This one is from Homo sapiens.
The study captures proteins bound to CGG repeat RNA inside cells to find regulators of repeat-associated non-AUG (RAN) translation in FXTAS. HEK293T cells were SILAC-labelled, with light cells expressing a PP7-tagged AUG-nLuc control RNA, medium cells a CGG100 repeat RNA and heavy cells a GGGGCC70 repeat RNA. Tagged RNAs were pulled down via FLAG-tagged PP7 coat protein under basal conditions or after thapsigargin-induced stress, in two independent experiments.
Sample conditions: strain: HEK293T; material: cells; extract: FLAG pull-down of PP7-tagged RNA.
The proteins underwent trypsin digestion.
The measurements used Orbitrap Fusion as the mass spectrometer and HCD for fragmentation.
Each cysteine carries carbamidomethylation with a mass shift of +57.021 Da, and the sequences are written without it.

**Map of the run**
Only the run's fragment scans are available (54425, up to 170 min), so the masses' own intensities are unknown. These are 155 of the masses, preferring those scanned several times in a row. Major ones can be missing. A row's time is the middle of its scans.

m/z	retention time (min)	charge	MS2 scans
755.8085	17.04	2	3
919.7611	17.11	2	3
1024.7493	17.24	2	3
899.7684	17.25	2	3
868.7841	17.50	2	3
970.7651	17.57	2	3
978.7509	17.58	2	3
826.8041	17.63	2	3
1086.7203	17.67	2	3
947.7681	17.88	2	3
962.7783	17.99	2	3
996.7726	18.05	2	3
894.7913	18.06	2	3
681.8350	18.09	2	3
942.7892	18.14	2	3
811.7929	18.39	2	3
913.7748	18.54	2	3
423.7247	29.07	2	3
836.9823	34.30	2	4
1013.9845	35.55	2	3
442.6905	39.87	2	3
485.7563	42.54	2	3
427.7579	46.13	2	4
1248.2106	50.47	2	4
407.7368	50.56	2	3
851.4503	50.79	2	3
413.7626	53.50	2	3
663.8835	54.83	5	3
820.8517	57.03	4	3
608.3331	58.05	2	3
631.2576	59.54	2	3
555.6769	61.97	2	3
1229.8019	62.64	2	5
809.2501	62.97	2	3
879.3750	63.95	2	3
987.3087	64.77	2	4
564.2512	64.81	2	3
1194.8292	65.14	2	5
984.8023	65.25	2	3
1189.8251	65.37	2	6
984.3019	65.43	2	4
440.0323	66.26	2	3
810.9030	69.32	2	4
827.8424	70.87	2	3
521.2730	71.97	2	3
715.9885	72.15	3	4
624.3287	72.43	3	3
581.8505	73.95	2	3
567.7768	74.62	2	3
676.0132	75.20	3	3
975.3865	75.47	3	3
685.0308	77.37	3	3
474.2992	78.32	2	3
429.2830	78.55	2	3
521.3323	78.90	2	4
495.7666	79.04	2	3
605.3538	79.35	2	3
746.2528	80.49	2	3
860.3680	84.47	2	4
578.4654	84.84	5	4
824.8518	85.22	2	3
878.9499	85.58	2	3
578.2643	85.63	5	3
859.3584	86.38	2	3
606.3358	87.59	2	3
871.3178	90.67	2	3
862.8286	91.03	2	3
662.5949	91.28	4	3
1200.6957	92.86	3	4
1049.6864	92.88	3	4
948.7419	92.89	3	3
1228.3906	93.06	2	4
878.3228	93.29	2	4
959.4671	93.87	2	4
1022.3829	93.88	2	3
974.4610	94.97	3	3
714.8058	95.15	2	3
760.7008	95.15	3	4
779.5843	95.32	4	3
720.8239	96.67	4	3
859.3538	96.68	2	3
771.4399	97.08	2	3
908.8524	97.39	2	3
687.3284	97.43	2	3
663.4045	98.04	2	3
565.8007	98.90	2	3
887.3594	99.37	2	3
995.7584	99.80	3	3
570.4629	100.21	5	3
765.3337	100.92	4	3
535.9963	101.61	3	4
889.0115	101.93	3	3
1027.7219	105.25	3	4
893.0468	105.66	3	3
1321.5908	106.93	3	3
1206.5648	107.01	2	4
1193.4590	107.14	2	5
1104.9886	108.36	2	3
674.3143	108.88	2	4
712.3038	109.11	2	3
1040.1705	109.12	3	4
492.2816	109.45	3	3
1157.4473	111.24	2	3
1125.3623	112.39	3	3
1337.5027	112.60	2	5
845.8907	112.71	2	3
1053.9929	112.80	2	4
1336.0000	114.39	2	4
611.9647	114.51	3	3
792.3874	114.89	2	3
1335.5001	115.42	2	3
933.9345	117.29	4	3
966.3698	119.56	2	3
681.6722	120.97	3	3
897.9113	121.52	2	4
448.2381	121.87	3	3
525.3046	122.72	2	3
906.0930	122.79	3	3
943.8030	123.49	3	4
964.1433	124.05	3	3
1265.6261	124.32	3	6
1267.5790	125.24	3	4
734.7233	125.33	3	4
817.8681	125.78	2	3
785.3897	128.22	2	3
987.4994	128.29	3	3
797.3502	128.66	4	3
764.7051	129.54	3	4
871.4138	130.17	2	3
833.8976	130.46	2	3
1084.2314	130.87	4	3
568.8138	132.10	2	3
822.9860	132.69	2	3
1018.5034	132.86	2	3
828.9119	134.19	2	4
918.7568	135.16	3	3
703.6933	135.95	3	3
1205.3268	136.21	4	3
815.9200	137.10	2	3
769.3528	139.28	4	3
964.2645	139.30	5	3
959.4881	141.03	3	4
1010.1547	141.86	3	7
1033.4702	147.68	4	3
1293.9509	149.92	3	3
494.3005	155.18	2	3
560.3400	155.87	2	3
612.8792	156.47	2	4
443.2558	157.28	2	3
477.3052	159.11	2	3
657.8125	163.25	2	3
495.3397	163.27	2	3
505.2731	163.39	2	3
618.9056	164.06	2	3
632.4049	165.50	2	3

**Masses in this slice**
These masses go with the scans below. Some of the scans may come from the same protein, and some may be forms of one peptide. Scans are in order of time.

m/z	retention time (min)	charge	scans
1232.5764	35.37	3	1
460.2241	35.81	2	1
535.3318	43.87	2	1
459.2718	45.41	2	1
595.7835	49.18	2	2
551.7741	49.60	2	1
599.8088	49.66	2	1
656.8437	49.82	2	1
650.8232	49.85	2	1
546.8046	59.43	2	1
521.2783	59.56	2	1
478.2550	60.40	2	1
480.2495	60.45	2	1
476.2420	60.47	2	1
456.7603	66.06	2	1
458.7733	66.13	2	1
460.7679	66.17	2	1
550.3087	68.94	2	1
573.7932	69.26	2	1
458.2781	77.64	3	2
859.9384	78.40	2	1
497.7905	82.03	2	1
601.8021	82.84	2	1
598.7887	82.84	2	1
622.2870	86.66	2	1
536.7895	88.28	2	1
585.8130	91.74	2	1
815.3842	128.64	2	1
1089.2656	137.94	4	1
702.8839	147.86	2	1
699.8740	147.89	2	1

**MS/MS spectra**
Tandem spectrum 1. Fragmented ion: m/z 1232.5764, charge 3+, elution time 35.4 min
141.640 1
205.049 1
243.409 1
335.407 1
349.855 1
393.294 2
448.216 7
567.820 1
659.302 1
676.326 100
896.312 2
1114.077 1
Suggested sequence: ALYDAELSQMQTHISDTSVVLSMDNNRNLDLDS
Conf.: 60%
Source protein: Keratin, type II cytoskeletal 6A (KRT6A, P02538) (or a close relative), a common contaminant, if the peptide is right
Ions assigned:
y6: 676.33

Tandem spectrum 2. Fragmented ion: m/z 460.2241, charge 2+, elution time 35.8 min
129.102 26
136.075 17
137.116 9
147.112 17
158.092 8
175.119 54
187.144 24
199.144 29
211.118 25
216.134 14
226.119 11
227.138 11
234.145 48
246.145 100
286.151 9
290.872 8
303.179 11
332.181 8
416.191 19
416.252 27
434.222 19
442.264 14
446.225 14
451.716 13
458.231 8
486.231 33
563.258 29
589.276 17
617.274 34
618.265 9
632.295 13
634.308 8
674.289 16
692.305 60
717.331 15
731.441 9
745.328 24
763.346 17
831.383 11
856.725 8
Suggested sequence: AREEMQR
Conf.: 99%
Source protein: Pre-mRNA-splicing factor CWC25 homolog (CWC25, Q9NXE8)
Ions assigned:
y1-NH3: 158.09
y1: 175.12
b2-NH3: 211.12
y2-NH3: 286.15
y2: 303.18
y6-NH3(2+): 416.19
y3: 434.22
prec-NH3(2+): 451.72
b4: 486.23
y4: 563.26
a5: 589.28
b5: 617.27
y5-H2O: 674.29
y5: 692.31
a6: 717.33
b6: 745.33
y6-NH3: 831.38

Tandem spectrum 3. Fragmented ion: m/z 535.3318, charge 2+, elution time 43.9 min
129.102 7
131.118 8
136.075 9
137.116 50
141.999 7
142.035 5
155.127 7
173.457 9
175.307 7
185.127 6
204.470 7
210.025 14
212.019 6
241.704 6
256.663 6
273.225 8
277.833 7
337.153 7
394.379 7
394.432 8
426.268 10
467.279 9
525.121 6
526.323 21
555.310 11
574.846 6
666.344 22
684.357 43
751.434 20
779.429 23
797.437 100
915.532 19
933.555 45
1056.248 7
Suggested sequence: K(+8.01)K(+8.01)IEELQR(+10.01)
Conf.: 99%
Source protein: Pre-mRNA-splicing factor CWC25 homolog (CWC25, Q9NXE8)
Ions assigned:
y1: 185.13
b2: 273.23
y3: 426.27
y7(2+): 467.28
prec-H2O(2+): 526.32
y4: 555.31
y5-H2O: 666.34
y5: 684.36
y6-H2O: 779.43
y6: 797.44
y7-H2O: 915.53
y7: 933.56

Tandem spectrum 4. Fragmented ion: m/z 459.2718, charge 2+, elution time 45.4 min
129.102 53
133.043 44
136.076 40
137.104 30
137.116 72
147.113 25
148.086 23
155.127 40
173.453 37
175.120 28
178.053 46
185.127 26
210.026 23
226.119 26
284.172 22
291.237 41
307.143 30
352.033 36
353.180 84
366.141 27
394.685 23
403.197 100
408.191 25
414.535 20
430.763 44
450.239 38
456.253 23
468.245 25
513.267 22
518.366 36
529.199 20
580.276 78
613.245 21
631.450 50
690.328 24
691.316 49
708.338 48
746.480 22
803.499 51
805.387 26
Suggested sequence: GGGDLNLK(+8.01)K(+8.01)
Conf.: 99%
Source protein: Pre-mRNA-splicing factor CWC25 homolog (CWC25, Q9NXE8)
Ions assigned:
y1-H2O: 137.12
y1: 155.13
y2: 291.24
y8(2+): 430.76
y4: 518.37
y5: 631.45
y6: 746.48
y7: 803.50

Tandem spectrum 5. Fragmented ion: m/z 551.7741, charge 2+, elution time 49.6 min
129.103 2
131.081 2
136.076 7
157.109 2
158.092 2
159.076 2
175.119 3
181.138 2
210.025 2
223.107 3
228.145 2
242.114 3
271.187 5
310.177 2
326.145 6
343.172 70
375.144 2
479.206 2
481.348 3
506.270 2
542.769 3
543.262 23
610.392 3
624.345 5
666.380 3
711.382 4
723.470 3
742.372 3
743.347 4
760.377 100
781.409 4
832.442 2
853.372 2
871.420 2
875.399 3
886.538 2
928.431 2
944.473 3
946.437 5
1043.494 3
Suggested sequence: no peptide assigned

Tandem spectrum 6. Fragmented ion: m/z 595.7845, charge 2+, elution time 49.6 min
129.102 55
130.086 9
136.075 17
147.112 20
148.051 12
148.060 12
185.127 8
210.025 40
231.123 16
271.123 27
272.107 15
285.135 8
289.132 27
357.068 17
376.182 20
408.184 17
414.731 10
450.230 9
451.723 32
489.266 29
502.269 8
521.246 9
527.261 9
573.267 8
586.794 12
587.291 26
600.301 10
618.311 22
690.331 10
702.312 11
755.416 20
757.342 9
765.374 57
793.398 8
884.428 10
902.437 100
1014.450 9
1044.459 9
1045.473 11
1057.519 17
Suggested sequence: CKHFELGGDK
Conf.: 99%
Source protein: Large ribosomal subunit protein eL42 (RPL36A, P83881) (or a close relative)
Ions assigned:
y1-H2O: 129.10
y1-NH3: 130.09
y1: 147.11
b2-H2O: 271.12
b2-NH3: 272.11
internal HF: 285.14
b2: 289.13
y4: 376.18
b3-H2O: 408.18
y8(2+): 451.72
y5: 489.27
internal HFEL: 527.26
b4: 573.27
y6-H2O: 600.30
y6: 618.31
b5: 702.31
y7: 765.37
y8-H2O: 884.43
y8: 902.44
b9: 1044.46

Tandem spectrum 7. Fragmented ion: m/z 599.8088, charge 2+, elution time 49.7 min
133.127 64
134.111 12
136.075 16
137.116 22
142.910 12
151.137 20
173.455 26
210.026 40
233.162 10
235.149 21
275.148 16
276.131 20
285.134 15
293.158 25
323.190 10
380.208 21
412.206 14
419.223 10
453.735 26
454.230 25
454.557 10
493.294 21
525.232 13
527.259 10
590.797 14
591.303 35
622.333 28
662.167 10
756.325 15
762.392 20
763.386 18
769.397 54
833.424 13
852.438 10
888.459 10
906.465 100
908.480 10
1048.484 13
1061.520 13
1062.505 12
Suggested sequence: CK(+4.03)HFELGGDK(+4.03)
Conf.: 99%
Source protein: Large ribosomal subunit protein eL42 (RPL36A, P83881) (or a close relative)
Ions assigned:
y1-H2O: 133.13
y1-NH3: 134.11
y1: 151.14
b2-H2O: 275.15
b2-NH3: 276.13
internal HF: 285.13
b2: 293.16
y3: 323.19
y4: 380.21
b3-H2O: 412.21
y8(2+): 453.74
y5: 493.29
internal HFEL: 527.26
prec-H2O(2+): 590.80
prec-NH3(2+): 591.30
y6: 622.33
y7: 769.40
y8-H2O: 888.46
y8: 906.47
b9: 1048.48

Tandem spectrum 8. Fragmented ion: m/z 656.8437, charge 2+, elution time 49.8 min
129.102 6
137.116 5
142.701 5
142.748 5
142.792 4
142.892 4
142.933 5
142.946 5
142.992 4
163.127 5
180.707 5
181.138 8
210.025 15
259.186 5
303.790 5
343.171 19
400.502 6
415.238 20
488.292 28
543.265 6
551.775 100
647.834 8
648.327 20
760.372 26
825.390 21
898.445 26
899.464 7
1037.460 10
Suggested sequence: R(+6.02)LPDAHSDYAR(+6.02)
Conf.: 65%
Source protein: RNA-binding protein 14 (RBM14, Q96PK6), if the peptide is right
Ions assigned:
y1-H2O: 163.13
y1: 181.14
b2-NH3: 259.19
y3: 415.24
b4: 488.29
prec-H2O(2+): 647.83
prec-NH3(2+): 648.33
y7: 825.39
b8: 898.45
y9: 1037.46

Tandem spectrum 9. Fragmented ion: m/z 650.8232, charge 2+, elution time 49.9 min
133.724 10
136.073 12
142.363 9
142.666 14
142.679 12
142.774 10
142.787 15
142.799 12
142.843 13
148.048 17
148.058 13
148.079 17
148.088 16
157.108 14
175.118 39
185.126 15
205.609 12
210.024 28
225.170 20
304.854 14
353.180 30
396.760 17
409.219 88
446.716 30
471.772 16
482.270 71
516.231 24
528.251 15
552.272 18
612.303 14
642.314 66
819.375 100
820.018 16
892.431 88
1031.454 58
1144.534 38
Suggested sequence: RLPDAHSDYAR
Conf.: 99%
Source protein: RNA-binding protein 14 (RBM14, Q96PK6)
Ions assigned:
immonium Y: 136.07
y1-H2O: 157.11
y1: 175.12
y3: 409.22
b8(2+): 446.72
b4: 482.27
y9(2+): 516.23
b9(2+): 528.25
prec-NH3(2+): 642.31
y7: 819.38
b8: 892.43
y9: 1031.45
y10: 1144.53

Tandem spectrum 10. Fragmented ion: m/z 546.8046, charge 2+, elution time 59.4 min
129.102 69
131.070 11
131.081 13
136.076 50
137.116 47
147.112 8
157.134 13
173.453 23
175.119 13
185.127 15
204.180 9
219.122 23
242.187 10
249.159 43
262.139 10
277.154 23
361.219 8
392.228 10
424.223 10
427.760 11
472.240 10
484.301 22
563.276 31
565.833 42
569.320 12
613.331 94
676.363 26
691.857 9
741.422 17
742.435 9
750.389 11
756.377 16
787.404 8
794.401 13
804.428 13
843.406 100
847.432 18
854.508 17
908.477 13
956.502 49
Suggested sequence: K(+8.01)LSAEELER(+10.01)
Conf.: 99%
Source protein: Pre-mRNA-splicing factor CWC25 homolog (CWC25, Q9NXE8)
Ions assigned:
y1: 185.13
y6: 756.38
y7: 843.41
b8: 908.48
y8: 956.50

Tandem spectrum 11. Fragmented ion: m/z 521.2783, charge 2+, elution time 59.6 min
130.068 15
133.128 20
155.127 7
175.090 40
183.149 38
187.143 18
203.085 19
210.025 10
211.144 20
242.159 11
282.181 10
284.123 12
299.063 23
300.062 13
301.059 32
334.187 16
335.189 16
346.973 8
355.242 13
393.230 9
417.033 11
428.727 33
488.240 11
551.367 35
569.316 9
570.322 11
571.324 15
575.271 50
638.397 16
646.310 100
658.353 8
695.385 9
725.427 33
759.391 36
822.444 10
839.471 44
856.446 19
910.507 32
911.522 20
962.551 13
Suggested sequence: MANSSPVLSK(+8.01)
Conf.: 99%
Source protein: Pre-mRNA-splicing factor CWC25 homolog (CWC25, Q9NXE8)
Ions assigned:
y1: 155.13
a2: 175.09
b2: 203.09
y2: 242.16
y3: 355.24
y5: 551.37
y6: 638.40
y7: 725.43
y8-NH3: 822.44
y8: 839.47
y9: 910.51

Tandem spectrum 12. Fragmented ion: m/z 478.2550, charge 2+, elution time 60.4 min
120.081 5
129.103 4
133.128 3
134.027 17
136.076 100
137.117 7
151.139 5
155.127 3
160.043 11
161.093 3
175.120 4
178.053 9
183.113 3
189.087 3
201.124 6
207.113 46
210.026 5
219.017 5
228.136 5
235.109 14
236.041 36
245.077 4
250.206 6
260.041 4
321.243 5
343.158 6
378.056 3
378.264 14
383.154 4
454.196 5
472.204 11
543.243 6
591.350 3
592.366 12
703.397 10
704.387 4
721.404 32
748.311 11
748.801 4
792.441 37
Suggested sequence: YAEDVGAVK(+4.03)
Conf.: 99%
Source protein: Pre-mRNA-splicing factor CWC25 homolog (CWC25, Q9NXE8)
Ions assigned:
y1-H2O: 133.13
immonium Y: 136.08
y1: 151.14
a2: 207.11
internal VGA: 228.14
b2: 235.11
internal ED: 245.08
y2: 250.21
y3: 321.24
y4: 378.26
y6: 592.37
y7-H2O: 703.40
y7-NH3: 704.39
y7: 721.40
y8: 792.44

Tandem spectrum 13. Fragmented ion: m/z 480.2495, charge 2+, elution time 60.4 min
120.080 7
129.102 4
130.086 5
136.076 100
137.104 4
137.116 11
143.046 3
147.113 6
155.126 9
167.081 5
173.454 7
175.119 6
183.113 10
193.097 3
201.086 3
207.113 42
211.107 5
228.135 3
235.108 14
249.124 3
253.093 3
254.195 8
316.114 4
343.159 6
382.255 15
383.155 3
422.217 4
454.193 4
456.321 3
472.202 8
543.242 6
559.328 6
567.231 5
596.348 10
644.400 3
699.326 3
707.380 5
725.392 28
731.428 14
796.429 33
Relative to scan 12, this peptide measures about 3.99 Da heavier. Shared peaks include that scan's b2. Shifted by that mass: scan 12's y1 to 155.13, y2 to 254.20, y4 to 382.26, y6 to 596.35, y7 to 725.39.
Suggested sequence: YAEDVGAVK(+8.01)
Conf.: 99%
Source protein: Pre-mRNA-splicing factor CWC25 homolog (CWC25, Q9NXE8)
Ions assigned:
immonium Y: 136.08
y1-H2O: 137.12
y1: 155.13
internal AE: 201.09
a2: 207.11
internal VGA: 228.14
b2: 235.11
y2: 254.20
internal AED: 316.11
internal DVGA: 343.16
y4: 382.26
y6: 596.35
y7-H2O: 707.38
y7: 725.39
y8: 796.43

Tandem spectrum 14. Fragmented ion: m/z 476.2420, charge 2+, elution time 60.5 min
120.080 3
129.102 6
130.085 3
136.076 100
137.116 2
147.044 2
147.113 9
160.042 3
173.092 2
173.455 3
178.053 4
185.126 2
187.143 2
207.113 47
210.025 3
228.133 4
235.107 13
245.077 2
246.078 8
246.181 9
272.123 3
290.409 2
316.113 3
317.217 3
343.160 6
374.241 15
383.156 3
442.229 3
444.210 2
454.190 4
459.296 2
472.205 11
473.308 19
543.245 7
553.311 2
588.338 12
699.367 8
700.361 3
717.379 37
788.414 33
Compared with scan 12, this peptide measures about 4.03 Da lighter. Recurring here: scan 12's b2. Moved by the same mass: scan 12's y1 to 147.11, y2 to 246.18, y3 to 317.22, y4 to 374.24, y6 to 588.34.
Suggested sequence: YAEDVGAVK
Conf.: 99%
Source protein: Pre-mRNA-splicing factor CWC25 homolog (CWC25, Q9NXE8)
Ions assigned:
y1-H2O: 129.10
y1-NH3: 130.09
immonium Y: 136.08
y1: 147.11
a2: 207.11
internal VGA: 228.13
b2: 235.11
internal ED: 245.08
y2: 246.18
internal DVG: 272.12
internal AED: 316.11
y3: 317.22
internal DVGA: 343.16
y4: 374.24
y5: 473.31
y6: 588.34
y7-H2O: 699.37
y7: 717.38
y8: 788.41

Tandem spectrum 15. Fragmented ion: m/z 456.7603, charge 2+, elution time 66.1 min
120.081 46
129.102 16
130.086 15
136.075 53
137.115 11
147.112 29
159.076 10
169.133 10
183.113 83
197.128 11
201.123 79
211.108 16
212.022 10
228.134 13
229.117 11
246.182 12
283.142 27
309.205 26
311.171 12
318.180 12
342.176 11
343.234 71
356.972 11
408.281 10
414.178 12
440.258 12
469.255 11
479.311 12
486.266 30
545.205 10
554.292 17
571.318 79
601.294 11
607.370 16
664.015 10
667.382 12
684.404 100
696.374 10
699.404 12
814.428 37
Suggested sequence: EVLNNPVK
Conf.: 98%
Source protein: Pre-mRNA-splicing factor CWC25 homolog (CWC25, Q9NXE8)
Ions assigned:
y1-H2O: 129.10
y1-NH3: 130.09
y1: 147.11
internal PV-CO: 169.13
internal PV: 197.13
a2: 201.12
b2-H2O: 211.11
internal LN: 228.13
b2: 229.12
y2: 246.18
internal NPV: 311.17
internal LNN: 342.18
y3: 343.23
y5-NH3: 554.29
y5: 571.32
y6-NH3: 667.38
y6: 684.40

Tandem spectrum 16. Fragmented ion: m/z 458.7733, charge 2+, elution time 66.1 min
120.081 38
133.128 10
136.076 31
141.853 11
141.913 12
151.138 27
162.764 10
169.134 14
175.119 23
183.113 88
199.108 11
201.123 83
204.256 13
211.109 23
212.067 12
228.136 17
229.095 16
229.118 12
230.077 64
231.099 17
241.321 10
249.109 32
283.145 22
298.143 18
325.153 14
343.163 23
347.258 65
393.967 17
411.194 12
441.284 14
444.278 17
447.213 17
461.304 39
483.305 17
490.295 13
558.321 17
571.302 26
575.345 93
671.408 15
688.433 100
Against scan 15, the neutral mass is about 4.03 Da heavier. Shared peaks include scan 15's b2. Shifted by that mass: that scan's y1 to 151.14, y3 to 347.26, y5 to 575.35, y6 to 688.43.
Suggested sequence: EVLNNPVK(+4.03)
Conf.: 99%
Source protein: Pre-mRNA-splicing factor CWC25 homolog (CWC25, Q9NXE8)
Ions assigned:
y1-H2O: 133.13
y1: 151.14
a2: 201.12
b2-H2O: 211.11
internal LN: 228.14
internal NN: 229.10
b2: 229.12
y3: 347.26
y4-NH3: 444.28
y4: 461.30
y5-NH3: 558.32
y5: 575.35
y6-NH3: 671.41
y6: 688.43

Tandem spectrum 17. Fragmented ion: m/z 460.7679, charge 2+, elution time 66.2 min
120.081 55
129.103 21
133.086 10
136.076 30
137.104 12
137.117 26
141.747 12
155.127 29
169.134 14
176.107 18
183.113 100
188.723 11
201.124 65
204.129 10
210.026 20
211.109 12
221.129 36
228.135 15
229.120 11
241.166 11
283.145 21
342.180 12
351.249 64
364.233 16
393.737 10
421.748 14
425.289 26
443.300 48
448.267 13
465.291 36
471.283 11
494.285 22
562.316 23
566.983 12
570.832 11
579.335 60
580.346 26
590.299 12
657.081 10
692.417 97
Against scan 15, the neutral mass is about 8.02 Da heavier. Recurring here: scan 15's b2. Moved by the same mass: that scan's y1 to 155.13, y3 to 351.25, y5 to 579.34, y6 to 692.42.
Suggested sequence: EVLNNPVK(+8.01)
Conf.: 99%
Source protein: Pre-mRNA-splicing factor CWC25 homolog (CWC25, Q9NXE8)
Ions assigned:
y1-H2O: 137.12
y1: 155.13
a2: 201.12
b2-H2O: 211.11
b2: 229.12
internal LNN: 342.18
y3: 351.25
y4-NH3: 448.27
y4: 465.29
y5: 579.34
y6: 692.42

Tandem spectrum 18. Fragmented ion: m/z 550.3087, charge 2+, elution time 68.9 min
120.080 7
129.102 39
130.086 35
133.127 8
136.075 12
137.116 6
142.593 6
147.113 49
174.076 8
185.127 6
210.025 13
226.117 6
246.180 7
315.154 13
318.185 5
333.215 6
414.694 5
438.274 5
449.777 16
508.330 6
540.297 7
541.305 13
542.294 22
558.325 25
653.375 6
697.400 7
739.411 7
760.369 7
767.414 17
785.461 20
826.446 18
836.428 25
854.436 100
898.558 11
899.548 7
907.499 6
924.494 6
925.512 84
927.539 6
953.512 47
Suggested sequence: KDSPPKNSVK
Conf.: 90%
Source protein: MICOS complex subunit MIC26 (APOO, Q9BUR5)
Ions assigned:
y1-H2O: 129.10
y1-NH3: 130.09
y1: 147.11
b2-H2O: 226.12
y2: 246.18
b6-H2O(2+): 318.19
y3: 333.22
prec-H2O(2+): 541.31
y5-NH3: 558.33
b6: 653.38
a7: 739.41
b7: 767.41
a8: 826.45
b8-H2O: 836.43
b8: 854.44
a9: 925.51
b9: 953.51

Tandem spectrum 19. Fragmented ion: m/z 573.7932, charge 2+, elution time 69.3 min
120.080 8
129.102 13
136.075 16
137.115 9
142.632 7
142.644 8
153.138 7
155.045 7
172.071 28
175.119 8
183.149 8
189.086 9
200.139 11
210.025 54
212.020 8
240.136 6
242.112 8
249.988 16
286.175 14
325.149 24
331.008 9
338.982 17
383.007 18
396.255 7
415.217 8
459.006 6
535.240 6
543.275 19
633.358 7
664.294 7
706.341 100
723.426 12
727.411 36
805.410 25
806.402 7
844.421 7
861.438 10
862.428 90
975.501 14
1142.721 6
Suggested sequence: GNLGVYQETR(+10.01)
Conf.: 99%
Source protein: CD2 antigen cytoplasmic tail-binding protein 2 (CD2BP2, O95400)
Ions assigned:
immonium Y: 136.08
b2-NH3: 155.05
b2: 172.07
y2: 286.18
b4-NH3: 325.15
y3: 415.22
y4: 543.28
y5: 706.34
y6: 805.41
y7-H2O: 844.42
y7: 862.43

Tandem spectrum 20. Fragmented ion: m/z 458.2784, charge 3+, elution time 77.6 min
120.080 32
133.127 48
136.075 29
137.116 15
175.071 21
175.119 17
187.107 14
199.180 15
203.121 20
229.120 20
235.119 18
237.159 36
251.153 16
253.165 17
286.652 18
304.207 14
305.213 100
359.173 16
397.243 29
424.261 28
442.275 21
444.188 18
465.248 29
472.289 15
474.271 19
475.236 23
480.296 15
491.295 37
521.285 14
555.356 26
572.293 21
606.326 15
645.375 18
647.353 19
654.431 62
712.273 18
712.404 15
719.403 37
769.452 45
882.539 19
Suggested sequence: K(+4.03)QMVIDVLHPGK(+4.03)
Conf.: 99%
Source protein: Small ribosomal subunit protein eS24 (RPS24, P62847)
Ions assigned:
y1-H2O: 133.13
y3: 305.21
internal QMV: 359.17
y4-H2O: 424.26
y4: 442.28
internal DVLH: 465.25
b4-NH3: 474.27
b4: 491.30
y5: 555.36
y6: 654.43
b6: 719.40
y7: 769.45
y8: 882.54

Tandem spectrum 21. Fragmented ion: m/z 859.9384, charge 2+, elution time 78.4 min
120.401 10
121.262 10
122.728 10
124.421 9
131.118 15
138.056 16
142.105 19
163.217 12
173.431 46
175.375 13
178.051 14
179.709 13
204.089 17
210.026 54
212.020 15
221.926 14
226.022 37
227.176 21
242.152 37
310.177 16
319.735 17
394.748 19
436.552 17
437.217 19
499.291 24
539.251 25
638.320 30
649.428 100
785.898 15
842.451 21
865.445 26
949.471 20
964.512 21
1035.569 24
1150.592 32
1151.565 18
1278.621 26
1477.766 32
Suggested sequence: LQAQQDAVNIVCHSK(+8.01)
Conf.: 99%
Source protein: 26S proteasome non-ATPase regulatory subunit 4 (PSMD4, P55036)
Ions assigned:
b2: 242.15
y4: 539.25
y5: 638.32
y7: 865.45
y8: 964.51
y9: 1035.57
y10: 1150.59
y11: 1278.62

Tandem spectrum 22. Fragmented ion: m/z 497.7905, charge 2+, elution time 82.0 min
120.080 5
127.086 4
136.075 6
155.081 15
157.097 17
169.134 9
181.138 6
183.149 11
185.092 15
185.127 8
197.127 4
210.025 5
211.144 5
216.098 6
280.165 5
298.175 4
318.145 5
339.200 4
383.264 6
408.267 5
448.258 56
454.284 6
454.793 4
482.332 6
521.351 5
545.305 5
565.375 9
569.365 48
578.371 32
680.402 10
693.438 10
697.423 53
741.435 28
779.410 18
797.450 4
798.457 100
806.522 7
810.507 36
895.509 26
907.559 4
Suggested sequence: VPGYGLQVR(+6.02)
Conf.: 99%
Source protein: Pre-mRNA-splicing factor CWC25 homolog (CWC25, Q9NXE8)
Ions assigned:
internal PG-CO: 127.09
immonium Y: 136.08
internal PG: 155.08
a2: 169.13
y1: 181.14
b2: 197.13
internal PGY: 318.15
y3: 408.27
y8(2+): 448.26
y4: 521.35
y5: 578.37
y6: 741.44
y7: 798.46
y8: 895.51

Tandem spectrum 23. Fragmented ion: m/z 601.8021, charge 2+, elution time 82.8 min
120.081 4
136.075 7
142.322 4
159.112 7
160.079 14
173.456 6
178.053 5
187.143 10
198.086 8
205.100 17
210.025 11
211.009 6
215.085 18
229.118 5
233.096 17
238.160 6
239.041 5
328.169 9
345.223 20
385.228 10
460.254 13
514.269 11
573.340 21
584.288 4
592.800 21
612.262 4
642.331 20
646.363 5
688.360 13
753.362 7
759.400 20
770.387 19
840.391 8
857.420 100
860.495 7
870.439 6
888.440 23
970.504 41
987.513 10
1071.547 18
Suggested sequence: MTISQQEFGR(+6.02)
Conf.: 99%
Source protein: 26S proteasome non-ATPase regulatory subunit 4 (PSMD4, P55036)
Ions assigned:
immonium F: 120.08
a2: 205.10
b2-H2O: 215.09
b2: 233.10
y2: 238.16
b3-H2O: 328.17
y3: 385.23
y4: 514.27
prec-H2O(2+): 592.80
y5: 642.33
y6-NH3: 753.36
y6: 770.39
y7-NH3: 840.39
y7: 857.42
y8: 970.50
y9: 1071.55

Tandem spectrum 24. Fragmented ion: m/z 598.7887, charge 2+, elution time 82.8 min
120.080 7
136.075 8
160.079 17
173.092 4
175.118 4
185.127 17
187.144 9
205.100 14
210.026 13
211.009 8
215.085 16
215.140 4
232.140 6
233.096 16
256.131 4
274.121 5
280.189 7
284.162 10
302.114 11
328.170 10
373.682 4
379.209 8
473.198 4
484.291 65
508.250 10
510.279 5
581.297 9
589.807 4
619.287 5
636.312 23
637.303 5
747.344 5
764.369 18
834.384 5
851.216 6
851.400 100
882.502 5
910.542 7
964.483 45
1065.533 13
Relative to scan 23, this peptide measures about 6.03 Da lighter. Shared peaks include that scan's b2. Moved by the same mass: scan 23's y2 to 232.14, y3 to 379.21, y4 to 508.25, y5 to 636.31, y6 to 764.37.
Suggested sequence: MTISQQEFGR
Conf.: 99%
Source protein: 26S proteasome non-ATPase regulatory subunit 4 (PSMD4, P55036)
Ions assigned:
immonium F: 120.08
y1: 175.12
internal TI-CO: 187.14
a2: 205.10
b2-H2O: 215.09
internal TI: 215.14
y2: 232.14
b2: 233.10
b3-H2O: 328.17
y6-H2O(2+): 373.68
y3: 379.21
internal SQQE: 473.20
y4: 508.25
y5-NH3: 619.29
y5: 636.31
y6-NH3: 747.34
y6: 764.37
y7-NH3: 834.38
y7: 851.40
y8: 964.48
y9: 1065.53

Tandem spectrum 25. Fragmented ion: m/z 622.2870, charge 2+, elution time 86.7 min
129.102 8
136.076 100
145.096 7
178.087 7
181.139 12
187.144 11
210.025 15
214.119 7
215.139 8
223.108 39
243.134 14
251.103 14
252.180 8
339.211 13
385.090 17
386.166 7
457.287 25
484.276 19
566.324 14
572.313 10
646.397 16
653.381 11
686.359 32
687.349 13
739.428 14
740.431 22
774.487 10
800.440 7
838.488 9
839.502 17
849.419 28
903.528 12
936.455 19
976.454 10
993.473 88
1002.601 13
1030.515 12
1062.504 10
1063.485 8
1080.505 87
Suggested sequence: YSGSYNDYLR(+6.02)
Conf.: 99%
Source protein: RNA-binding protein 14 (RBM14, Q96PK6)
Ions assigned:
immonium Y: 136.08
y1: 181.14
a2: 223.11
b2: 251.10
y3: 457.29
y4: 572.31
y5: 686.36
y6: 849.42
y7: 936.46
y8-NH3: 976.45
y8: 993.47
y9-H2O: 1062.50
y9-NH3: 1063.49
y9: 1080.51

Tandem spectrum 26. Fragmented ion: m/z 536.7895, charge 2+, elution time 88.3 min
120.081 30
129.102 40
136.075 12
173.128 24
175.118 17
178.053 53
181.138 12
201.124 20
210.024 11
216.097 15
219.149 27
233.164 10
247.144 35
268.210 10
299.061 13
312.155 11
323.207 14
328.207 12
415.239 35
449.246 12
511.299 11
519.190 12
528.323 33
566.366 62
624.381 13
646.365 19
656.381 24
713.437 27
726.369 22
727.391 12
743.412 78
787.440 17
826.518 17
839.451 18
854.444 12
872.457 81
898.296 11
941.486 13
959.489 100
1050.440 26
Suggested sequence: LSESQLSFR(+6.02)
Conf.: 99%
Source protein: RNA-binding protein 14 (RBM14, Q96PK6)
Ions assigned:
immonium F: 120.08
a2: 173.13
y1: 181.14
b2: 201.12
internal SQ: 216.10
b3-H2O: 312.16
y2: 328.21
y3: 415.24
y4-NH3: 511.30
y4: 528.32
y5: 656.38
y6: 743.41
y7-H2O: 854.44
y7: 872.46
y8: 959.49

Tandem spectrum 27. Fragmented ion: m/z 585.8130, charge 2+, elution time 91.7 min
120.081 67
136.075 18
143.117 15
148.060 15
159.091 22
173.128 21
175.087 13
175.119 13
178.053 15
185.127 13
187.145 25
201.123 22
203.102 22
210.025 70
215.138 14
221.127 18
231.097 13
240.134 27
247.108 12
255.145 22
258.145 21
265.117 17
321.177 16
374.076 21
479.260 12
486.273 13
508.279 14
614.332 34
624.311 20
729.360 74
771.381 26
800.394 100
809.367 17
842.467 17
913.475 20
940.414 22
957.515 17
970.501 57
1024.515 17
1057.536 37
Suggested sequence: LSGLADQMVAR(+10.01)
Conf.: 99%
Source protein: CD2 antigen cytoplasmic tail-binding protein 2 (CD2BP2, O95400)
Ions assigned:
a2: 173.13
y1: 185.13
b2: 201.12
b3-H2O: 240.13
b3: 258.15
y4: 486.27
y5: 614.33
y6: 729.36
y7: 800.39
y8: 913.48
y9: 970.50
y10: 1057.54

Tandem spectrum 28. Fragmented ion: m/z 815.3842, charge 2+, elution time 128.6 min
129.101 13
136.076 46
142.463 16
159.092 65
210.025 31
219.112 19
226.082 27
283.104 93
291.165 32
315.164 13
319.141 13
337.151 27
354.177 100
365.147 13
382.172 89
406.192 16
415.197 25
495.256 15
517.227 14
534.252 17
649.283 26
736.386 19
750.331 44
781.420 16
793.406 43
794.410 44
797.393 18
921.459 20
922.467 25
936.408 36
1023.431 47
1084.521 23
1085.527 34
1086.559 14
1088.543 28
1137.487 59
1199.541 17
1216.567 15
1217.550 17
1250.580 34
Suggested sequence: LDWMYQGPGGMVNR(+6.02)
Conf.: 85%
Source protein: Pre-mRNA-splicing factor CWC25 homolog (CWC25, Q9NXE8)
Ions assigned:
immonium Y: 136.08
immonium W: 159.09
b3: 415.20
y10-NH3(2+): 534.25
y7: 736.39
y13-NH3(2+): 750.33
y8: 793.41
y9: 921.46
y10: 1084.52

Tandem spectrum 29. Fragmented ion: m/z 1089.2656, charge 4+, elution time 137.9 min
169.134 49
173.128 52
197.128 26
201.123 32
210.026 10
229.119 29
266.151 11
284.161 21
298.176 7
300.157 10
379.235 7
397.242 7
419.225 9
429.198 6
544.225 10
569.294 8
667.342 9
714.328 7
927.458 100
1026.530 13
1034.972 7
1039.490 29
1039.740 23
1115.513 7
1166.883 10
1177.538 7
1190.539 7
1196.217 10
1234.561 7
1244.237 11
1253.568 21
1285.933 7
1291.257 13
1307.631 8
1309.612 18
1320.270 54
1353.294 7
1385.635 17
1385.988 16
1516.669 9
Suggested sequence: none found

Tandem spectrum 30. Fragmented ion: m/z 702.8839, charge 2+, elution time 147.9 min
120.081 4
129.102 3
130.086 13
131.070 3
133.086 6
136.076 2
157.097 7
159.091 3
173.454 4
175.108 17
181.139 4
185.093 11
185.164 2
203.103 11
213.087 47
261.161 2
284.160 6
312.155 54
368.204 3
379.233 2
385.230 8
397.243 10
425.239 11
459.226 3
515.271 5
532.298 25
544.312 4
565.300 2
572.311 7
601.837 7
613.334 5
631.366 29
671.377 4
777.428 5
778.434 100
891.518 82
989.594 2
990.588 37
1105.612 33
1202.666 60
Suggested sequence: TTPDVIFVFGFR(+6.02)
Conf.: 99%
Source protein: Small ribosomal subunit protein eS24 (RPS24, P62847)
Ions assigned:
immonium F: 120.08
a2: 175.11
y1: 181.14
b2-H2O: 185.09
b2: 203.10
internal PD: 213.09
internal IF: 261.16
internal PDV: 312.16
y3-NH3: 368.20
y3: 385.23
internal PDVI: 425.24
y4-NH3: 515.27
y4: 532.30
internal PDVIF: 572.31
y10(2+): 601.84
y5: 631.37
internal PDVIFV: 671.38
y6: 778.43
y7: 891.52
y8: 990.59
y9: 1105.61
y10: 1202.67

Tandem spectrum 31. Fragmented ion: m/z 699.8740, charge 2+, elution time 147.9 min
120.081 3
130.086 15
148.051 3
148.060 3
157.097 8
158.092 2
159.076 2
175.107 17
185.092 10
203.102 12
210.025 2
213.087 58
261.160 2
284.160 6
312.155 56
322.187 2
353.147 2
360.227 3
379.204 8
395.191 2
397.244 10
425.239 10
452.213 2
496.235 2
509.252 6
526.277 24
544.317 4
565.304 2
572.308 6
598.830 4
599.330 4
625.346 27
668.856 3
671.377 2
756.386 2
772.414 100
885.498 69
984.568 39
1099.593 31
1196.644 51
Compared with scan 30, the neutral mass is about 6.02 Da lighter. Shared peaks include scan 30's b2. Shifted by that mass: scan 30's y4 to 526.28, y5 to 625.35, y6 to 772.41, y7 to 885.50, y8 to 984.57.
Suggested sequence: TTPDVIFVFGFR
Conf.: 99%
Source protein: Small ribosomal subunit protein eS24 (RPS24, P62847)
Ions assigned:
immonium F: 120.08
y1-NH3: 158.09
a2: 175.11
b2-H2O: 185.09
b2: 203.10
internal PD: 213.09
internal IF: 261.16
internal PDV: 312.16
y2: 322.19
internal VIF: 360.23
internal PDVI: 425.24
b5-H2O: 496.24
y4-NH3: 509.25
y4: 526.28
internal PDVIF: 572.31
y10(2+): 598.83
y10(2+) M+1: 599.33
y5: 625.35
internal PDVIFV: 671.38
b7-H2O: 756.39
y6: 772.41
y7: 885.50
y8: 984.57
y9: 1099.59
y10: 1196.64

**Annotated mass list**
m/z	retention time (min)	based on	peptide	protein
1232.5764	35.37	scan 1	ALYDAELSQMQTHISDTSVVLSMDNNRNLDLDS (uncertain)	KRT6A (or a close relative), a contaminant, if the peptide is right
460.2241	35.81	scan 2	AREEMQR	CWC25
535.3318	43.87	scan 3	K(+8.01)K(+8.01)IEELQR(+10.01)	CWC25
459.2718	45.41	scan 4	GGGDLNLK(+8.01)K(+8.01)	CWC25
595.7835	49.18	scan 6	CKHFELGGDK	RPL36A (or a close relative)
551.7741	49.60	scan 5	unknown	-
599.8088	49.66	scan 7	CK(+4.03)HFELGGDK(+4.03)	RPL36A (or a close relative)
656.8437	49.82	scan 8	R(+6.02)LPDAHSDYAR(+6.02) (uncertain)	RBM14, if the peptide is right
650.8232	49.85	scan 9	RLPDAHSDYAR	RBM14
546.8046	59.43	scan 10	K(+8.01)LSAEELER(+10.01)	CWC25
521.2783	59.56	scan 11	MANSSPVLSK(+8.01)	CWC25
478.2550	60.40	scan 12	YAEDVGAVK(+4.03)	CWC25
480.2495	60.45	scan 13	YAEDVGAVK(+8.01)	CWC25
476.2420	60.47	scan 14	YAEDVGAVK	CWC25
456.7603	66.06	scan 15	EVLNNPVK	CWC25
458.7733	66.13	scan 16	EVLNNPVK(+4.03)	CWC25
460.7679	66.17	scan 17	EVLNNPVK(+8.01)	CWC25
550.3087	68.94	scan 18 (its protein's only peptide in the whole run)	KDSPPKNSVK	APOO (rests on one peptide)
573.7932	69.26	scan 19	GNLGVYQETR(+10.01)	CD2BP2
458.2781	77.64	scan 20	K(+4.03)QMVIDVLHPGK(+4.03)	RPS24
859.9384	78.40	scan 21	LQAQQDAVNIVCHSK(+8.01)	PSMD4
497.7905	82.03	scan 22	VPGYGLQVR(+6.02)	CWC25
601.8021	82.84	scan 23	MTISQQEFGR(+6.02)	PSMD4
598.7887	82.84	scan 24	MTISQQEFGR	PSMD4
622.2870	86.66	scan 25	YSGSYNDYLR(+6.02)	RBM14
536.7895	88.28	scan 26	LSESQLSFR(+6.02)	RBM14
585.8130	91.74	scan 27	LSGLADQMVAR(+10.01)	CD2BP2
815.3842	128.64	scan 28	LDWMYQGPGGMVNR(+6.02)	CWC25
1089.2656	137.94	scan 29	unknown	-
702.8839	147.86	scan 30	TTPDVIFVFGFR(+6.02)	RPS24
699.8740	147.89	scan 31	TTPDVIFVFGFR	RPS24

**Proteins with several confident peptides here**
- Scans 2, 3, 4, 10, 11, 12, 13, 14, 15, 16, 17, 22 and 28: 9 peptides of Pre-mRNA-splicing factor CWC25 homolog (CWC25, Q9NXE8). These scans cover residues 2-10, 35-42, 49-64, 70-83, 152-159, 214-232 and 335-343 of its 425 residues.
- Scans 9, 25 and 26: 3 peptides of RNA-binding protein 14 (RBM14, Q96PK6). These scans cover residues 617-625 and 637-657 of its 669 residues. Scan 8 may belong here too.
- Scans 19 and 27: 2 peptides of CD2 antigen cytoplasmic tail-binding protein 2 (CD2BP2, O95400). These scans cover residues 202-222 of its 341 residues.
- Scans 20, 30 and 31: 2 peptides of Small ribosomal subunit protein eS24 (RPS24, P62847). These scans cover residues 21-32 and 50-61 of its 133 residues.
- Scans 21, 23 and 24: 2 peptides of 26S proteasome non-ATPase regulatory subunit 4 (PSMD4, P55036). These scans cover residues 26-40 and 263-272 of its 377 residues.